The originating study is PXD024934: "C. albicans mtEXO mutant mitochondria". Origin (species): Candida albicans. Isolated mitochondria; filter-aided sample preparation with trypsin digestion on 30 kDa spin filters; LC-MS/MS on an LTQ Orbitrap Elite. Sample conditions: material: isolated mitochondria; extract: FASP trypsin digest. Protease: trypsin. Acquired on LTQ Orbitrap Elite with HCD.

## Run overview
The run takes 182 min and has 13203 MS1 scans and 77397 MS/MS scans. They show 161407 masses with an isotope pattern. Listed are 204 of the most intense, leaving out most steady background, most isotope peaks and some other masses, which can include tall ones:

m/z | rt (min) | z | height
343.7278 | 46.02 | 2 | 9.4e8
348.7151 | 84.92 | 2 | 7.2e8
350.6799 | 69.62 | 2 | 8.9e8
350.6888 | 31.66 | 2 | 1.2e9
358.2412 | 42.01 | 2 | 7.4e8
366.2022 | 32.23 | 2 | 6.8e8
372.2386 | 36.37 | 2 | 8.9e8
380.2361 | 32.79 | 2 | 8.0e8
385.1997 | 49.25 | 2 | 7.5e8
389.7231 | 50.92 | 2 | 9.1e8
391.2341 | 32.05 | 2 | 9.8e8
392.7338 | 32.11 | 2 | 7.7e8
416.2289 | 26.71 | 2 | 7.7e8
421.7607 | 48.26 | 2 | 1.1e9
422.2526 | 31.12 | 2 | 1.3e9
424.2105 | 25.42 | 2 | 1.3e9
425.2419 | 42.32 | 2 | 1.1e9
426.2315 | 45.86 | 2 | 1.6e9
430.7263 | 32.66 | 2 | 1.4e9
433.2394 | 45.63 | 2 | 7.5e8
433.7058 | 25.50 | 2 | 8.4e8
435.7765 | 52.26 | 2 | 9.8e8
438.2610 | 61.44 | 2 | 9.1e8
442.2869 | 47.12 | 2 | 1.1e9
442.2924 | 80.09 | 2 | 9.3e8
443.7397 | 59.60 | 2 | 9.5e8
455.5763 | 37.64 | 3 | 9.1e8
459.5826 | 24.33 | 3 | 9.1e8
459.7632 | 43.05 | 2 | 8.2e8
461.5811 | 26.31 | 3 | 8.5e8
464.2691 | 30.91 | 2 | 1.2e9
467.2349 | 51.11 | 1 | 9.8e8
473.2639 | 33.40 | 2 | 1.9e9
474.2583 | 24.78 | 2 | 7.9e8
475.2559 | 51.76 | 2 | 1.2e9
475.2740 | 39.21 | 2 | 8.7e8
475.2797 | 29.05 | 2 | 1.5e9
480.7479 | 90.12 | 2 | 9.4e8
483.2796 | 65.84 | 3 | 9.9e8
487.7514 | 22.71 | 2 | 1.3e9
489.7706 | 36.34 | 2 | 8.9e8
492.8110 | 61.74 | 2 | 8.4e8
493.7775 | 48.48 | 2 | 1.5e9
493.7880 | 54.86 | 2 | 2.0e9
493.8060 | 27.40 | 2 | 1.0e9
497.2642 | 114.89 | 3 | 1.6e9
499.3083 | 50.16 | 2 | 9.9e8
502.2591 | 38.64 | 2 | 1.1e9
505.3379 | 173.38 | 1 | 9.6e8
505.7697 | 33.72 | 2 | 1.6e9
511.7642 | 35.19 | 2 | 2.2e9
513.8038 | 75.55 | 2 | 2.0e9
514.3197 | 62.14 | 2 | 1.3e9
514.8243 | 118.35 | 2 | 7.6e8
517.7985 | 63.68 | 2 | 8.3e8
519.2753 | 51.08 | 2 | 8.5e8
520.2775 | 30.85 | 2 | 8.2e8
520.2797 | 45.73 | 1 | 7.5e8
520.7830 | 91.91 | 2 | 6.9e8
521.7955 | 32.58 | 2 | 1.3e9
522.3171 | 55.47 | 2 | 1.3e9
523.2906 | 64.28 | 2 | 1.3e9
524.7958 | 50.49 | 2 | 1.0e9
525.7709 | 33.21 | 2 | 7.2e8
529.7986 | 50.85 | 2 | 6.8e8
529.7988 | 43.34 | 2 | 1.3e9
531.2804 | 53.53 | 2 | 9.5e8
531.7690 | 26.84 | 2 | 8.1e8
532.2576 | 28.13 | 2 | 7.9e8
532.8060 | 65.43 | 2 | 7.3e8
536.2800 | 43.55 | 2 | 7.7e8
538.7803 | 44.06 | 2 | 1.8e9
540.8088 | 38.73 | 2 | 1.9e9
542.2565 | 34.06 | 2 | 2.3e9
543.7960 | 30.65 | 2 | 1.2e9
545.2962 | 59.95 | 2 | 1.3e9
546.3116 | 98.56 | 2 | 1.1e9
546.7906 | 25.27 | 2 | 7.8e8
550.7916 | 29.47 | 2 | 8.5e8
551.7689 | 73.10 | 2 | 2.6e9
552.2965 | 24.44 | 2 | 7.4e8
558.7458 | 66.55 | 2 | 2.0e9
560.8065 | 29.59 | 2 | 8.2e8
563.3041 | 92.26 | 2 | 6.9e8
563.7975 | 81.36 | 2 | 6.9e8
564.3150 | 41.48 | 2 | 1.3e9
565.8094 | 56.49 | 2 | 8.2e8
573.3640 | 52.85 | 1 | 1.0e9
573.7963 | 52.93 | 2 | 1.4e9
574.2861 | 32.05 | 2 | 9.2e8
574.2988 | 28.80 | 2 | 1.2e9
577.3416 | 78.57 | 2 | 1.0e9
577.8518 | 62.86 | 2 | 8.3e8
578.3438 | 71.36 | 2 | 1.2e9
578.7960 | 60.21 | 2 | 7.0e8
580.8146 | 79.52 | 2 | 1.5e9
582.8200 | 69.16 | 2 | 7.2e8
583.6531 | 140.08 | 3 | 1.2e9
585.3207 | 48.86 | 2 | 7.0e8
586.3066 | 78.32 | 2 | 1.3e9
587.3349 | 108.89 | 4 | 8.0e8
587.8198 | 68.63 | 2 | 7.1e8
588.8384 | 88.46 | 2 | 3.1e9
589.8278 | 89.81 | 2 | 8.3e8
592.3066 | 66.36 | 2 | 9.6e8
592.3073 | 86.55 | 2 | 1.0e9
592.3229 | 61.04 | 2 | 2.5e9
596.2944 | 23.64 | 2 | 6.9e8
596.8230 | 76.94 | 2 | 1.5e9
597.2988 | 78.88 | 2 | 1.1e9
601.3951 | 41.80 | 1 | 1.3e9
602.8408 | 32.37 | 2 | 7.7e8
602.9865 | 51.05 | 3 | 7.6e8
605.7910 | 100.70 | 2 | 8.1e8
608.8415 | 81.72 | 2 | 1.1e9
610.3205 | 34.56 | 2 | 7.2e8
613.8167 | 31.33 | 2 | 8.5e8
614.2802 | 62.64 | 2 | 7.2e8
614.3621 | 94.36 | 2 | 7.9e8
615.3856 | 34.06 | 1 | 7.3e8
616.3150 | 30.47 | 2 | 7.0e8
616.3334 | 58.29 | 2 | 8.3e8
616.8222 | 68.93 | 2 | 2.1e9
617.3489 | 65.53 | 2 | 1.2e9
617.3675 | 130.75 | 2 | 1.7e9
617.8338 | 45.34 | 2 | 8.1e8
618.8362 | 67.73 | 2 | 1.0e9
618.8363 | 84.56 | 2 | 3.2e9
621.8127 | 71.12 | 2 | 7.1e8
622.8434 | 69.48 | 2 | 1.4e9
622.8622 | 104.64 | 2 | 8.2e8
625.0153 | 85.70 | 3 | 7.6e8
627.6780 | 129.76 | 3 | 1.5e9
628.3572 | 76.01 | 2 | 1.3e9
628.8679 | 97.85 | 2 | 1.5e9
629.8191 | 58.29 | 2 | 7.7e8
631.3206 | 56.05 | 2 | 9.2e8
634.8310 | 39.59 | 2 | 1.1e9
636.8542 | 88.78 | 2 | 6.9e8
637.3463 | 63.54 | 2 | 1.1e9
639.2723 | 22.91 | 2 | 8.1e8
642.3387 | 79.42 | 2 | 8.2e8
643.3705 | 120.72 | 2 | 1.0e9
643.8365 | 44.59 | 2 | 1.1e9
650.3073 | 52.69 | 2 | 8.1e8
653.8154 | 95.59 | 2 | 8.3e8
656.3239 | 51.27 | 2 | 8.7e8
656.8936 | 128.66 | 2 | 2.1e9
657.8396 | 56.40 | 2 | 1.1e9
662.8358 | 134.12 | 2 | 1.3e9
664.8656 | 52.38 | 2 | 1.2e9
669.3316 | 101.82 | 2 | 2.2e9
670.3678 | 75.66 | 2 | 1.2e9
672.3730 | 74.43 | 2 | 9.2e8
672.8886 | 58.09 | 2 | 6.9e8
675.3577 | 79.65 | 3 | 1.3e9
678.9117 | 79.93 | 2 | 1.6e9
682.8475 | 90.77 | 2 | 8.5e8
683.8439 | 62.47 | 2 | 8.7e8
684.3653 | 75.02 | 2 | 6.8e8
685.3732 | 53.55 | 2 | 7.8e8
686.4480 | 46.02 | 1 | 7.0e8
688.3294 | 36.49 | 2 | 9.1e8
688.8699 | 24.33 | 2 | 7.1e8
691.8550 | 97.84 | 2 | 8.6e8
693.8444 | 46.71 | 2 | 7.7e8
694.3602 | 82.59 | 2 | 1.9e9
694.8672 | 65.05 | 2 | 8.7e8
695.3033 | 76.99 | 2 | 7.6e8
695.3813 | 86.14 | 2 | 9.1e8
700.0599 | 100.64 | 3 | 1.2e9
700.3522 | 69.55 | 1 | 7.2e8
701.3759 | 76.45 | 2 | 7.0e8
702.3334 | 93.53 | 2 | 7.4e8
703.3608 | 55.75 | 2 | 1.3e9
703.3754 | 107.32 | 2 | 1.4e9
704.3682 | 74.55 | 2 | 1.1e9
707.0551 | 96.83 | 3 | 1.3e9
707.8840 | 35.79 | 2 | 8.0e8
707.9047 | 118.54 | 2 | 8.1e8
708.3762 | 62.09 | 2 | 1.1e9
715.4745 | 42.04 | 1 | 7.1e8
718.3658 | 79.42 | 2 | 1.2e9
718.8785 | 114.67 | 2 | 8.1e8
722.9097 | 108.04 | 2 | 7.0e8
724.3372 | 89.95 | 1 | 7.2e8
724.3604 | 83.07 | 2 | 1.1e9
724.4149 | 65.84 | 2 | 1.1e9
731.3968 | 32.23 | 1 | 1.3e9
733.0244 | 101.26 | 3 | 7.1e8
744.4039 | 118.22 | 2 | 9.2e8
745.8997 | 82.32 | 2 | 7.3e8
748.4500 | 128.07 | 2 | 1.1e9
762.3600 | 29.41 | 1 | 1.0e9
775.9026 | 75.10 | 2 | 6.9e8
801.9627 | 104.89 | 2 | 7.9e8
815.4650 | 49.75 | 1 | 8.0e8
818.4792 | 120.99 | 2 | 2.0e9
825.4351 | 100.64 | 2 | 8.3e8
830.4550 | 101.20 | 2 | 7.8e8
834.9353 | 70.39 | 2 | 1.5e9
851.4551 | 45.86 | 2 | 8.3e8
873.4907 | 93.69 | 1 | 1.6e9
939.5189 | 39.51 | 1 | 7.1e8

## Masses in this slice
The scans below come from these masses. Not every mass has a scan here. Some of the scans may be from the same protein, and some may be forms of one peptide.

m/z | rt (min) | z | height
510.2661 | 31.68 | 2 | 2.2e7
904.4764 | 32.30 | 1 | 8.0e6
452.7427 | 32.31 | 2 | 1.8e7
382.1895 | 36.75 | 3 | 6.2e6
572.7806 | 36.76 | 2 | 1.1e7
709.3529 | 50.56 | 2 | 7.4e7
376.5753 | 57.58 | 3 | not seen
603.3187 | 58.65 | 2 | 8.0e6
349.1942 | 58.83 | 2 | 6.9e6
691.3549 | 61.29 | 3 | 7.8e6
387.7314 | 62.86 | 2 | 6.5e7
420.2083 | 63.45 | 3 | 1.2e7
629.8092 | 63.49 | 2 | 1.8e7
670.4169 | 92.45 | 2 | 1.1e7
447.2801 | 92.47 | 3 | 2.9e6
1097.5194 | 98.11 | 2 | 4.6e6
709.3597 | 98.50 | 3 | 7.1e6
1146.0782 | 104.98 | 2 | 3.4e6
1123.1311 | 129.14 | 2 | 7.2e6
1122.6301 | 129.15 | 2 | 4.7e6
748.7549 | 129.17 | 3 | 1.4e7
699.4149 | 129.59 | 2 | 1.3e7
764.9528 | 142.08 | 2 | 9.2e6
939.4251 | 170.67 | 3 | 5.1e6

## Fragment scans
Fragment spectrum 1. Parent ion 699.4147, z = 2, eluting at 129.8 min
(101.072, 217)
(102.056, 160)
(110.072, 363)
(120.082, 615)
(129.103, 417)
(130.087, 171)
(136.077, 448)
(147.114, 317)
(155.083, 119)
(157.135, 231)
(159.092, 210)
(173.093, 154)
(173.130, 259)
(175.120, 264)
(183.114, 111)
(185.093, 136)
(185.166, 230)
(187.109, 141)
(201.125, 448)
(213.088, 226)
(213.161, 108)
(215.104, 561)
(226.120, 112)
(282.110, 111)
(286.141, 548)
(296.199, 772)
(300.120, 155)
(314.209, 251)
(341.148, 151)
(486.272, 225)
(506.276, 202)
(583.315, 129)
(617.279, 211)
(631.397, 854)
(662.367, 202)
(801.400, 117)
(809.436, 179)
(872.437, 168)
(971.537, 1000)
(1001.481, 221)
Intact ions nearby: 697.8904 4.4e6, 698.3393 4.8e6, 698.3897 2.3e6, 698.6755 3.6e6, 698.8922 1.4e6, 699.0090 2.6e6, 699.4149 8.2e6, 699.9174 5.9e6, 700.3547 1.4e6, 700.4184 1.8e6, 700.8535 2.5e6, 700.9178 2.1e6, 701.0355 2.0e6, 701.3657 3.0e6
Fragment assignments:
- 175.120: y1 +R
- 631.397: y5
- 971.537: y8 +PQD
- 486.272: y8++
- 201.125: b2 +LS
- 314.209: b3 +I
- 183.114: b2-H2O
- 296.199: b3-H2O
- 173.130: a2
- 185.093: internal-DP-CO
- 185.166: internal-VL-CO
- 213.088: internal-DP
- 213.161: internal-VL
- 226.120: internal-PQ
- 341.148: internal-PQD
- 101.072: imm. Q
- 120.082: imm. F
Peptide call: LSIIPQDPVLFR
ID confidence: 0.90
Runners-up: n/a
Probably co-isolated: VDAIEAAIC(cam)FYK (2+), giving y1 147.114, b2 215.104, b3 286.141, y4 617.279, y6 801.400, y7 872.437, y8 1001.481

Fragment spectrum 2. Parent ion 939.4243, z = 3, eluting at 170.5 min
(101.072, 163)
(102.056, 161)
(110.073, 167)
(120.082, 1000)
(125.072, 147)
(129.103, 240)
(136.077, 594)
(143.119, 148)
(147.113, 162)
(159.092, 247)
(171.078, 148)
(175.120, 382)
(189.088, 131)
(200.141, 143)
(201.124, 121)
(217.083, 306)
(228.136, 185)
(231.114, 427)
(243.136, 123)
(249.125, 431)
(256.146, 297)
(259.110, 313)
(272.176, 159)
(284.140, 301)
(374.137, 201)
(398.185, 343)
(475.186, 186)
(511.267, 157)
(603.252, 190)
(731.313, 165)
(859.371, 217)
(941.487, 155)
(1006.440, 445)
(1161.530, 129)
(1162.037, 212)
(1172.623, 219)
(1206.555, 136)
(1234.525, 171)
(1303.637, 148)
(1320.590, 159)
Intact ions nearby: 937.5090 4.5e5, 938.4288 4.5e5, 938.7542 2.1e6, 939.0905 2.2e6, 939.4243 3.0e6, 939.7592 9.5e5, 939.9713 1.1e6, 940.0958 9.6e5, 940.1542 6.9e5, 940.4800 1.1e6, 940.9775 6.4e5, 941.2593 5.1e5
Fragment assignments:
- 175.120: y1 +R
- 603.252: y4 +MC(cam)H
- 731.313: y5 +Q
- 859.371: y6 +Q
- 1006.440: y7 +F
- 1206.555: y9 +SI
- 1320.590: y10 +N
- 1161.530: y18++
- 259.110: b2-H2O
- 374.137: b3-H2O
- 475.186: b4-H2O
- 102.056: a1
- 249.125: a2
- 189.088: internal-DT-CO
- 200.141: internal-NL-CO
- 201.124: internal-SI
- 217.083: internal-DT
- 228.136: internal-NL
- 256.146: internal-PW-CO
- 284.140: internal-PW
- 398.185: internal-PWN
- 511.267: internal-PWNL
- 101.072: imm. Q
- 110.073: imm. H
- 120.082: imm. F
- 159.092: imm. W
- 1162.037: y18++ iso1
Peptide call: EFDTPWNLFNTENSIFQQMC(cam)HR at M+2
ID confidence: 0.85
Runners-up: n/a

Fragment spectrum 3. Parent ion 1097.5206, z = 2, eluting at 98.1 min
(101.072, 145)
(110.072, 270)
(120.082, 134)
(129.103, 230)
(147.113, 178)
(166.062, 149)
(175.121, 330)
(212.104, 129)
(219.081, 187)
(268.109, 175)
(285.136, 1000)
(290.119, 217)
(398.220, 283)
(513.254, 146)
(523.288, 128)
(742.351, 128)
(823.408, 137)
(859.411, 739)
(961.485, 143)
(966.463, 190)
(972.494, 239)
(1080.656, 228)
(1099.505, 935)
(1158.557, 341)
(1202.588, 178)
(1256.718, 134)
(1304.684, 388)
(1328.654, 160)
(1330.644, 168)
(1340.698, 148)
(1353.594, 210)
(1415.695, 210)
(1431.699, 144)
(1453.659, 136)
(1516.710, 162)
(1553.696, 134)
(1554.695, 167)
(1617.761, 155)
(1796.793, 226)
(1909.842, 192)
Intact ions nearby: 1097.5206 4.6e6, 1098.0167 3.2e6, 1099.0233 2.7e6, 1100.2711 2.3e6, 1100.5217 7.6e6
Fragment assignments:
- 175.121: y1 +R
- 966.463: y9
- 1353.594: y12 +EEE
- 1553.696: y14 +TV
- 1796.793: y16 +DQ
- 1909.842: y17 +L
- 285.136: b2 +FH
- 398.220: b3 +L
- 513.254: b4 +D
- 742.351: b6 +QT
- 1099.505: b9 +VEE
- 823.408: b7-H2O
- 101.072: imm. Q
- 110.072: imm. H
- 120.082: imm. F
- 1554.695: y14 iso1
Peptide call: FHLDQTVEEEGSNFSLGER
ID confidence: 0.90
Runners-up: n/a

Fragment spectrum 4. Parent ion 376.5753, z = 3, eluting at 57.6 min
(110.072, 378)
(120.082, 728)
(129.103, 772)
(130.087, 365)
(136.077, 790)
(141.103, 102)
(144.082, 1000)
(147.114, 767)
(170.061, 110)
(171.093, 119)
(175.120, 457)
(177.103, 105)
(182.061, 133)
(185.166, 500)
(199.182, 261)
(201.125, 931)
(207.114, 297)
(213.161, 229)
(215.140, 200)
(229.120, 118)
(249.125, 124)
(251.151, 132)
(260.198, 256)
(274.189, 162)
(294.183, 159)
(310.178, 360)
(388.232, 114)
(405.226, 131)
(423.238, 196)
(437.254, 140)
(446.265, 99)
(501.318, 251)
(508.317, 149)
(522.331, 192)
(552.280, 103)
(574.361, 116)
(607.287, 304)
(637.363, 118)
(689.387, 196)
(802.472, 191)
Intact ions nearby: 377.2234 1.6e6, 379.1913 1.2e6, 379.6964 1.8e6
Fragment assignments:
- 147.114: y1 +K
- 260.198: y2 +I
- 446.265: y4 +GE
- 574.361: y5 +K
- 689.387: y6 +D
- 802.472: y7 +L
- 129.103: y1-H2O
- 130.087: y1-NH3
- 199.182: a2
Peptide call: ILVLDKGEIK
ID confidence: 0.98
Runners-up: n/a

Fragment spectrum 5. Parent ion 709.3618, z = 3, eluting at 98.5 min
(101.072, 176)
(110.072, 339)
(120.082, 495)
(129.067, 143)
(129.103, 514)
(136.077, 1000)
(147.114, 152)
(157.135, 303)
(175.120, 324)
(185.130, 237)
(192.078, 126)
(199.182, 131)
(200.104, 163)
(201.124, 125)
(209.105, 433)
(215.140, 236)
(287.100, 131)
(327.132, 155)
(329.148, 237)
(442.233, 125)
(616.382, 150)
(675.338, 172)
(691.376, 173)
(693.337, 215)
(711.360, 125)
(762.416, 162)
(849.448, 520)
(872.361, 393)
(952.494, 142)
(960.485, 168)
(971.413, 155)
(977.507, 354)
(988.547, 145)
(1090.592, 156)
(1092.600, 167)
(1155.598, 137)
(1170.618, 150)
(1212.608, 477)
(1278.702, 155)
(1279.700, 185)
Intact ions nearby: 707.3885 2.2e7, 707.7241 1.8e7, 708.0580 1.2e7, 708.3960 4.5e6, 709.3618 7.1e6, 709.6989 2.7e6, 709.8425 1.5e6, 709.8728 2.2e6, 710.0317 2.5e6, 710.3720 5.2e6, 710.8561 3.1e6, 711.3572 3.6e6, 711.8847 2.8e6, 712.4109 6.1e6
Fragment assignments:
- 175.120: y1 +R
- 872.361: y7
- 971.413: y8 +V
- 327.132: internal-PND
- 120.082: imm. F
- 136.077: imm. Y
Peptide call: LKPITPNDLYVSC(cam)TSFDR
ID confidence: 0.60
Runners-up: n/a
Probably co-isolated: AGAELQSATSAAVSR (2+), giving b2 129.067, b3 200.104, b4 329.148, b5 442.233, y7 691.376, y8 762.416, y9 849.448, y10 977.507, y11 1090.592

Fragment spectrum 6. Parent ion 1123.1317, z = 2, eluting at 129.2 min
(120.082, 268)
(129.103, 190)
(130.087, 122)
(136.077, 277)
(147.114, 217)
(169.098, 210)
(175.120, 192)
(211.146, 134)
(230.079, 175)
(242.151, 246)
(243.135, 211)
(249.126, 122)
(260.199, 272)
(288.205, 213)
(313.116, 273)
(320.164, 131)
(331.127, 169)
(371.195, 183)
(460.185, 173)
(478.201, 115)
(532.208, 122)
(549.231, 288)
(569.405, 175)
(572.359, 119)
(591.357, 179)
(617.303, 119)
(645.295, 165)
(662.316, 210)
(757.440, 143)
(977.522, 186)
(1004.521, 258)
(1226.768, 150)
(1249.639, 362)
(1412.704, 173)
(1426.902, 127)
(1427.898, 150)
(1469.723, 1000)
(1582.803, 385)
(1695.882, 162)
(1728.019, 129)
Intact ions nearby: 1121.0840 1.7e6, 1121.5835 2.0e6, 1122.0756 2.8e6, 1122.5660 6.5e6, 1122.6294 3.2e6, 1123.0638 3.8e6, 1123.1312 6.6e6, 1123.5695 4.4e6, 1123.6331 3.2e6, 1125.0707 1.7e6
Fragment assignments:
- 147.114: y1 +K
- 260.199: y2 +L
- 569.405: y5 +PLV
- 1226.768: y11
- 242.151: b3 +GAI
- 371.195: b4 +E
- 129.103: y1-H2O
- 130.087: y1-NH3
- 120.082: imm. F
- 136.077: imm. Y
Peptide call: GAIEFDNASLAYRPGLPLVLK at M+1
ID confidence: 0.90
Runners-up: n/a

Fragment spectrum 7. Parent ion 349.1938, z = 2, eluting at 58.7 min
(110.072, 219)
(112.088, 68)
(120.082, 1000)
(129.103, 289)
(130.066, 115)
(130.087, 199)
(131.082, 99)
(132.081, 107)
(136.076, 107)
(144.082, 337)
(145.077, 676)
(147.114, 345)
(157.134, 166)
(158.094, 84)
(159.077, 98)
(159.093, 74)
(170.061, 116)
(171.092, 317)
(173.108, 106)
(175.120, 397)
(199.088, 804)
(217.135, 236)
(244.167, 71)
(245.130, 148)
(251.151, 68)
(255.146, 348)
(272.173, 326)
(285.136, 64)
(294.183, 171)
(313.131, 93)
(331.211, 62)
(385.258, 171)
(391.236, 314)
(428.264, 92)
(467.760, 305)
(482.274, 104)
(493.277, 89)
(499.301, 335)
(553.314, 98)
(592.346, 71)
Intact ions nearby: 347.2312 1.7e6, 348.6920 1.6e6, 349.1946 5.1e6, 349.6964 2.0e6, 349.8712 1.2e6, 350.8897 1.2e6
Fragment assignments: none
Peptide call: unidentified

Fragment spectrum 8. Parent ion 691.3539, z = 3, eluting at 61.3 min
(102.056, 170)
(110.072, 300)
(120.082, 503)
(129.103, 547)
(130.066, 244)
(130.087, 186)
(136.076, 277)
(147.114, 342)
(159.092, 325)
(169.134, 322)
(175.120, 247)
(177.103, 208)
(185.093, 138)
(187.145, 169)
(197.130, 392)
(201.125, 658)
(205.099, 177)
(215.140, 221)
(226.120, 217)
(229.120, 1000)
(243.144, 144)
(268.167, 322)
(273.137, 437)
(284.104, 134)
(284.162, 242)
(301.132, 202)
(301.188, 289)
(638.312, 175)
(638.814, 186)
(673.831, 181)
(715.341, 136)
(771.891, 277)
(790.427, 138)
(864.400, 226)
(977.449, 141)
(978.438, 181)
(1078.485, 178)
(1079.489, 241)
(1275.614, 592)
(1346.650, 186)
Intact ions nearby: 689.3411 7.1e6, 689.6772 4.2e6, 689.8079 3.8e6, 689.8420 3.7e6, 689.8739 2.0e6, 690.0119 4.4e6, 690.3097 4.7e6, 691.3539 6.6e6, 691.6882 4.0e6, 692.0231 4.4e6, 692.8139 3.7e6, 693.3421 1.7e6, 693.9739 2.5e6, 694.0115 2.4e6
Fragment assignments:
- 147.114: y1 +K
- 864.400: y7
- 1275.614: y11
- 638.312: y11++
- 1346.650: y12 +A
- 673.831: y12++
- 771.891: y14++ +PV
- 229.120: b2 +VE
- 129.103: y1-H2O
- 130.087: y1-NH3
- 201.125: a2
- 268.167: internal-PVA
- 284.162: internal-SPV
- 102.056: imm. E
- 638.814: y11++ iso1
Peptide call: VEITSPVAPNSISEEKEDK
ID confidence: 0.90
Runners-up: n/a

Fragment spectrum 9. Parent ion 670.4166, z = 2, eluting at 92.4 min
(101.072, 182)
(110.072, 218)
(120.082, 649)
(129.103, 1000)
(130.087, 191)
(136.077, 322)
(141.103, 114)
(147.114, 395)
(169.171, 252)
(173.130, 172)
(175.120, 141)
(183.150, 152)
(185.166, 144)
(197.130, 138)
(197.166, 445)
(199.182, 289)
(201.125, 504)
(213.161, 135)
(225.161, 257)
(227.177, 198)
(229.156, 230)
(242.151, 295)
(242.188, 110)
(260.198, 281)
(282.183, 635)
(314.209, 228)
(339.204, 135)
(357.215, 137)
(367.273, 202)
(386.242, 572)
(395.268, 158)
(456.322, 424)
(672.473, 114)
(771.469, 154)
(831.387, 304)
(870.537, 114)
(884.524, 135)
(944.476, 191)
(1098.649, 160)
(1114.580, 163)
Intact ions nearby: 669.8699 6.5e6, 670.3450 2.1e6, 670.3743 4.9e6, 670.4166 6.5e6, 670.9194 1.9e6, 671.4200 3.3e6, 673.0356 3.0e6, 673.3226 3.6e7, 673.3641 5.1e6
Fragment assignments:
- 147.114: y1 +K
- 260.198: y2 +L
- 456.322: y4 +PV
- 771.469: y7 +SEV
- 870.537: y8 +V
- 1098.649: y10 +DI
- 242.188: b2 +KI
- 357.215: b3 +D
- 884.524: b8
- 129.103: y1-H2O
- 130.087: y1-NH3
- 225.161: b2-NH3
- 339.204: b3-H2O
Peptide call: KIDIVSEVPVLK
ID confidence: 0.99
Runners-up: n/a

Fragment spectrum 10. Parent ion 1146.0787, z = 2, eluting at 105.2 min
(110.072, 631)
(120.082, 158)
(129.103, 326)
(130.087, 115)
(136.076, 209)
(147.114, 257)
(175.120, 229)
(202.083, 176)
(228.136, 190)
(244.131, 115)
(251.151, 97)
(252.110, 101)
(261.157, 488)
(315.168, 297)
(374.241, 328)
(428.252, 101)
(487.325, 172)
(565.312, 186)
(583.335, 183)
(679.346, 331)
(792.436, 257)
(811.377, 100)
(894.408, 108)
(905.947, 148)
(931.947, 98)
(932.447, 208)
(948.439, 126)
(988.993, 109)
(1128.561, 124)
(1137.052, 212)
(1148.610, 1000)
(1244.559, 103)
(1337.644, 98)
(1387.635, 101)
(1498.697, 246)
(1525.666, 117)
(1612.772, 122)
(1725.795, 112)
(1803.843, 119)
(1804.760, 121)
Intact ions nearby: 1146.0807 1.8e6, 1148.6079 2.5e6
Fragment assignments:
- 147.114: y1 +K
- 261.157: y2 +N
- 374.241: y3 +L
- 487.325: y4 +I
- 1498.697: y14
- 931.947: y17++ +HNL
- 202.083: b2 +NS
- 315.168: b3 +I
- 428.252: b4 +L
- 565.312: b5 +H
- 679.346: b6 +N
- 792.436: b7 +L
- 1803.843: b17
- 129.103: y1-H2O
- 130.087: y1-NH3
- 244.131: y2-NH3
- 1337.644: y12-NH3
- 1137.052: prec-NH3++
- 228.136: internal-NL
- 251.151: internal-LH
- 252.110: internal-HN
- 110.072: imm. H
- 136.076: imm. Y
- 932.447: y17++ iso1
Peptide call: NSILHNLGSYSNSAESEILNK at M+1
ID confidence: 0.98
Runners-up: n/a

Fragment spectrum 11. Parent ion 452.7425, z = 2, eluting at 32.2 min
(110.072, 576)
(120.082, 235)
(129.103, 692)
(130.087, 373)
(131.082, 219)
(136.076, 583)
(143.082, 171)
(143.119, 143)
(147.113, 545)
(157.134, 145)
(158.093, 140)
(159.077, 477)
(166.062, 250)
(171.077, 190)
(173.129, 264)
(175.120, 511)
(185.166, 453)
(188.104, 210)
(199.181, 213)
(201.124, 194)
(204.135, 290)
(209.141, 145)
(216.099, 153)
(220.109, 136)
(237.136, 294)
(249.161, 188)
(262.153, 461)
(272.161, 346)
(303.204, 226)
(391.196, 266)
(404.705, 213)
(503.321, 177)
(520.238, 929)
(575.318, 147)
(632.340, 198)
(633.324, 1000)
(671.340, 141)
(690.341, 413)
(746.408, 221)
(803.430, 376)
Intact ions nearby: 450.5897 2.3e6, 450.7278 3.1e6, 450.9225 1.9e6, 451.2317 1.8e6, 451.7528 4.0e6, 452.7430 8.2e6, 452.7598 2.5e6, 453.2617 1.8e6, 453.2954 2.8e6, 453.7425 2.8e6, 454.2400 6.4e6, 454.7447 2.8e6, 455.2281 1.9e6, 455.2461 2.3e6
Fragment assignments:
- 175.120: y1 +R
- 262.153: y2 +S
- 391.196: y3 +E
- 520.238: y4 +E
- 633.324: y5 +I
- 746.408: y6 +L
- 803.430: y7 +G
- 159.077: b2 +TG
- 272.161: b3 +L
- 158.093: y1-NH3
- 131.082: a2
Peptide call: TGLIEESR
ID confidence: 0.99
Runners-up: n/a

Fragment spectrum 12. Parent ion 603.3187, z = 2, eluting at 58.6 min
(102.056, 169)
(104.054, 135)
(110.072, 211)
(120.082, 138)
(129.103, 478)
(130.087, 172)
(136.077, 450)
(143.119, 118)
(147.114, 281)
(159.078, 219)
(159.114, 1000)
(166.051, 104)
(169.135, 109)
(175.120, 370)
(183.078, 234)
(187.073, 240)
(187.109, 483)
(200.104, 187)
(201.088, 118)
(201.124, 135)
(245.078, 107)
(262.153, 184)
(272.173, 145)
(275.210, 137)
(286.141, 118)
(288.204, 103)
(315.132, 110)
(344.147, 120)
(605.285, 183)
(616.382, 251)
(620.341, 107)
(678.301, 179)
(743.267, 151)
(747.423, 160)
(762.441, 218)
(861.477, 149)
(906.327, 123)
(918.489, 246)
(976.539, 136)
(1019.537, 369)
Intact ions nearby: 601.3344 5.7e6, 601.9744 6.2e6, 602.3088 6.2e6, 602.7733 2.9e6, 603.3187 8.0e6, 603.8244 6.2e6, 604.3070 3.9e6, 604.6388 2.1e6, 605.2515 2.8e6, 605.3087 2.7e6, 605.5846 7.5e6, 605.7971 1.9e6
Fragment assignments:
- 175.120: y1 +R
- 288.204: y2 +I
- 616.382: y5 +TQV
- 747.423: y6 +M
- 918.489: y8 +GN
- 1019.537: y9 +T
- 187.109: b2 +SV
- 159.114: a2
- 104.054: imm. M
Peptide call: SVTGNMTQVIR
ID confidence: 0.90
Runners-up: n/a

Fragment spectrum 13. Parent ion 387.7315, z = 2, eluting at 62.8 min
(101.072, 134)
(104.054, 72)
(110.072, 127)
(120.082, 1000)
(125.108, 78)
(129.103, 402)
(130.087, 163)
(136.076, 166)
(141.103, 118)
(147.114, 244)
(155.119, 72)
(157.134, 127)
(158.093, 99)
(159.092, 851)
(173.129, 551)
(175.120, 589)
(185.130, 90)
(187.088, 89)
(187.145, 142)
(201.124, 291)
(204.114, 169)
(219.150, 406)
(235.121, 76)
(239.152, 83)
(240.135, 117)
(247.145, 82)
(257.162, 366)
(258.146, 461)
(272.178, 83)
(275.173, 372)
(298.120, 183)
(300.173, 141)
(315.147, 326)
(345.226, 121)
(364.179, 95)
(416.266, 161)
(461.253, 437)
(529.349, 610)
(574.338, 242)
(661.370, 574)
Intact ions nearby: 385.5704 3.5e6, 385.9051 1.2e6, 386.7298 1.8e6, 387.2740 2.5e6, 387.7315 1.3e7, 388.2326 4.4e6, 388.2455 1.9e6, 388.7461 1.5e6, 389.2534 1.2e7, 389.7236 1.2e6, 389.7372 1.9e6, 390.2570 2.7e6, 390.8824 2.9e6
Fragment assignments:
- 175.120: y1 +R
- 345.226: y3 +GI
- 574.338: y5 +QT
- 661.370: y6 +S
- 201.124: b2 +IS
- 158.093: y1-NH3
- 173.129: a2
- 101.072: imm. Q
Peptide call: ISQTGIR
ID confidence: 0.75
Runners-up: n/a

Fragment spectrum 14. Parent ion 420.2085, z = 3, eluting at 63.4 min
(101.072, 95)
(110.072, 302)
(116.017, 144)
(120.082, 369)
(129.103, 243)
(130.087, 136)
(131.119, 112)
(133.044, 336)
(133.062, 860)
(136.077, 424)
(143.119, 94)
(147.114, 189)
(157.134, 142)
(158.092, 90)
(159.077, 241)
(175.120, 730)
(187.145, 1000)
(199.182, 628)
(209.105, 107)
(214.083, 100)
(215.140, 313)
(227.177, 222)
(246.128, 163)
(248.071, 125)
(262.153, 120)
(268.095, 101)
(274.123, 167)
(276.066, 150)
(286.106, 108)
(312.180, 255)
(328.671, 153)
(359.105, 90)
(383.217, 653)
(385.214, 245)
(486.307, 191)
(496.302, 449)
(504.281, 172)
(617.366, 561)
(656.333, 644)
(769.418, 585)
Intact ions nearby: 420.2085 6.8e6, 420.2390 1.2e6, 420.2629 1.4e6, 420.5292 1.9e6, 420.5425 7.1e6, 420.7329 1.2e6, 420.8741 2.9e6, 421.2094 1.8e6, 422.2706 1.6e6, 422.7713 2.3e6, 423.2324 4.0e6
Fragment assignments:
- 175.120: y1 +R
- 312.180: y2 +H
- 383.217: y3 +A
- 496.302: y4 +I
- 656.333: y5 +C(cam)
- 328.671: y5++
- 769.418: y6 +L
- 385.214: y6++
- 276.066: b2 +DC(cam)
- 158.092: y1-NH3
- 359.105: b3-H2O
- 248.071: a2
- 110.072: imm. H
- 133.044: imm. C(cam)
Peptide call: DC(cam)TILC(cam)IAHR
ID confidence: 0.99
Runners-up: n/a

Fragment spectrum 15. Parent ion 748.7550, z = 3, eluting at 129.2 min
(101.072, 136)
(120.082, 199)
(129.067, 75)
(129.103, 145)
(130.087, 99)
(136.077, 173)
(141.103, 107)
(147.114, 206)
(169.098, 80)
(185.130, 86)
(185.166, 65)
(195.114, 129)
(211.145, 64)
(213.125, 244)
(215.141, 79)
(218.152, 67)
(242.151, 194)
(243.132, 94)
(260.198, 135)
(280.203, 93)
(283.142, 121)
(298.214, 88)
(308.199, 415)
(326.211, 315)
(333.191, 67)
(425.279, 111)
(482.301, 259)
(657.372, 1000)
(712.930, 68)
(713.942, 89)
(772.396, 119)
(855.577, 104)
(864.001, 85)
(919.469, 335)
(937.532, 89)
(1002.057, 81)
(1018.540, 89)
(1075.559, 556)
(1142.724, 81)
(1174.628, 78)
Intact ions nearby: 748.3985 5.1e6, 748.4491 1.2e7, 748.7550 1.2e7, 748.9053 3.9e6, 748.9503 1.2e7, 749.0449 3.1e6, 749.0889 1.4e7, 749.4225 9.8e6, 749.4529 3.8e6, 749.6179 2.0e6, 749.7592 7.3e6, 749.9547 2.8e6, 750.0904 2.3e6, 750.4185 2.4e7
Fragment assignments:
- 147.114: y1 +K
- 260.198: y2 +L
- 713.942: y13++
- 864.001: y16++ +DNA
- 937.532: y17++ +F
- 1002.057: y18++ +E
- 129.067: b2 +GA
- 242.151: b3 +I
- 129.103: y1-H2O
- 130.087: y1-NH3
- 101.072: a2
- 120.082: imm. F
- 136.077: imm. Y
Peptide call: GAIEFDNASLAYRPGLPLVLK
ID confidence: 0.90
Runners-up: n/a

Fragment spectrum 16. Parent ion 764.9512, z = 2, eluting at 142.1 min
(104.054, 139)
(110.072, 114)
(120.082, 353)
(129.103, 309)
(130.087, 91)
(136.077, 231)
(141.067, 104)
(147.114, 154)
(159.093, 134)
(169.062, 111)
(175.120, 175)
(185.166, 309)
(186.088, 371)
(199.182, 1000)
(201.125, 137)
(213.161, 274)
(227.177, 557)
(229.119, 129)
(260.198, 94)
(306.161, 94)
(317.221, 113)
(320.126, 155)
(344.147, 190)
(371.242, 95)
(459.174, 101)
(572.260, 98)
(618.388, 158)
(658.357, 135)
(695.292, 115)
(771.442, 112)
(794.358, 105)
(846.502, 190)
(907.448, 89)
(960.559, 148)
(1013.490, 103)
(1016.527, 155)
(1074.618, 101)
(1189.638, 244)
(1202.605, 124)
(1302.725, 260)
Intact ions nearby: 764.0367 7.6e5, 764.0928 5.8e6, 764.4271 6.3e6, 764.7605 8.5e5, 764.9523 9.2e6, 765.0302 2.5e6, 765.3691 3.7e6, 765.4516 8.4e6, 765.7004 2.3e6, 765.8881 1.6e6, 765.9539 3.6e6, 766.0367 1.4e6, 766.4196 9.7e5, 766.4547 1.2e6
Fragment assignments:
- 147.114: y1 +K
- 260.198: y2 +L
- 317.221: y3 +G
- 618.388: y6 +STL
- 846.502: y8 +DI
- 1074.618: y10 +DI
- 1189.638: y11 +D
- 1302.725: y12 +I
- 227.177: b2 +II
- 129.103: y1-H2O
- 130.087: y1-NH3
- 199.182: a2
- 344.147: internal-IDD
- 459.174: internal-DDID
Peptide call: IIIDDIDISTLGLK
ID confidence: 0.99
Runners-up: n/a

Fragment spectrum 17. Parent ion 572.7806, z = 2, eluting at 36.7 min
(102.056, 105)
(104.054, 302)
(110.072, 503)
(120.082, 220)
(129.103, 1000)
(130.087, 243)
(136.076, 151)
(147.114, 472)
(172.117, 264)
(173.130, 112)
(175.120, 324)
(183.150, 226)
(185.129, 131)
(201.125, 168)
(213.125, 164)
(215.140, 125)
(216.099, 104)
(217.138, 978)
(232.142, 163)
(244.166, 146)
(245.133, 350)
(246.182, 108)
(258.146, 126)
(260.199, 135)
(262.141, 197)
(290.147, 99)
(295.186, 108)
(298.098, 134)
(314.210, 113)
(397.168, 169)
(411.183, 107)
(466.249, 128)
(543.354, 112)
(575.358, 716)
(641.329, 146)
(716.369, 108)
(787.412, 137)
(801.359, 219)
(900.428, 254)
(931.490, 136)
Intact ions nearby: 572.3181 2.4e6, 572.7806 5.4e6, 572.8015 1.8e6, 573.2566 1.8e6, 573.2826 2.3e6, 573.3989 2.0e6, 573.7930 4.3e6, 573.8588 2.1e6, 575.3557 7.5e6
Fragment assignments:
- 147.114: y1 +K
- 262.141: y2 +D
- 641.329: y5 +HIE
- 801.359: y6 +C(cam)
- 900.428: y7 +V
- 245.133: b2 +ML
- 129.103: y1-H2O
- 130.087: y1-NH3
- 217.138: a2
- 397.168: internal-VC(cam)H
- 411.183: internal-C(cam)HI
- 102.056: imm. E
- 104.054: imm. M
- 110.072: imm. H
Peptide call: MLVC(cam)HIEDK
ID confidence: 0.99
Runners-up: n/a

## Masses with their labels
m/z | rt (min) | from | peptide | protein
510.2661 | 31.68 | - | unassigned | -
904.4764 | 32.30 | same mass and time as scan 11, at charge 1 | TGLIEESR | YOR1
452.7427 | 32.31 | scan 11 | TGLIEESR | YOR1
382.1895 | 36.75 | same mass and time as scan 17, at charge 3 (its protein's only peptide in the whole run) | MLVC(cam)HIEDK | N-acetyltransferase domain-containing protein (A0A1D8PPW3) (rests on one peptide)
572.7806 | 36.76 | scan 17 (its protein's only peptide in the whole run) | MLVC(cam)HIEDK | N-acetyltransferase domain-containing protein (A0A1D8PPW3) (rests on one peptide)
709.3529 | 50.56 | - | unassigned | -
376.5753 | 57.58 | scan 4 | ILVLDKGEIK | YOR1
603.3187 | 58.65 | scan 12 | SVTGNMTQVIR | Vacuolar protein-sorting-associated protein 46 (A0A1D8PNJ4)
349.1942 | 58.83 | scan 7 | unassigned | -
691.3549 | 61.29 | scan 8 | VEITSPVAPNSISEEKEDK | Vacuolar protein-sorting-associated protein 46 (A0A1D8PNJ4)
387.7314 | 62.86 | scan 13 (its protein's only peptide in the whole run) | ISQTGIR (uncertain) | CAALFM_C504910WA, if the peptide is right (rests on one peptide)
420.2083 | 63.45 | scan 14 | DC(cam)TILC(cam)IAHR | YOR1
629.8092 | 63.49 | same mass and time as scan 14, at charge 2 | DC(cam)TILC(cam)IAHR | YOR1
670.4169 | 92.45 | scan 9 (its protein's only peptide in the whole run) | KIDIVSEVPVLK | Ribosomal RNA-processing protein 1 (A0A1D8PKJ8) (rests on one peptide)
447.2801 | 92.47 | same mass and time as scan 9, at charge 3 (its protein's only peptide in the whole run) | KIDIVSEVPVLK | Ribosomal RNA-processing protein 1 (A0A1D8PKJ8) (rests on one peptide)
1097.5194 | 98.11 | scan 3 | FHLDQTVEEEGSNFSLGER | YOR1
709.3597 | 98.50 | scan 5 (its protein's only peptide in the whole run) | LKPITPNDLYVSC(cam)TSFDR (uncertain) | MRS2, if the peptide is right (rests on one peptide)
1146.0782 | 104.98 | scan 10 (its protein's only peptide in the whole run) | NSILHNLGSYSNSAESEILNK at M+1 | MRS2 (rests on one peptide)
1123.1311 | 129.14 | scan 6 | GAIEFDNASLAYRPGLPLVLK at M+1 | YOR1
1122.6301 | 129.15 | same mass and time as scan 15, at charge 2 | GAIEFDNASLAYRPGLPLVLK | YOR1
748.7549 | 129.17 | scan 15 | GAIEFDNASLAYRPGLPLVLK | YOR1
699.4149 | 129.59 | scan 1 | LSIIPQDPVLFR | YOR1
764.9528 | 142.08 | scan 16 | IIIDDIDISTLGLK | YOR1
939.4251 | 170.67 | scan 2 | EFDTPWNLFNTENSIFQQMC(cam)HR at M+2 | YOR1

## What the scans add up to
- Scans 1, 2, 3, 4, 6, 11, 14, 15 and 16: 8 peptides of ATP-binding cassette transporter (YOR1, A0A1D8PIM2). These scans cover residues 1193-1213, 1253-1266, 1272-1283, 1308-1315, 1363-1381, 1424-1433 and 1443-1474 of its 1488 residues.
- Scans 8 and 12: 2 peptides of Vacuolar protein-sorting-associated protein 46 (CAALFM_C502830WA, A0A1D8PNJ4). These scans cover residues 178-188 and 264-282 of its 292 residues.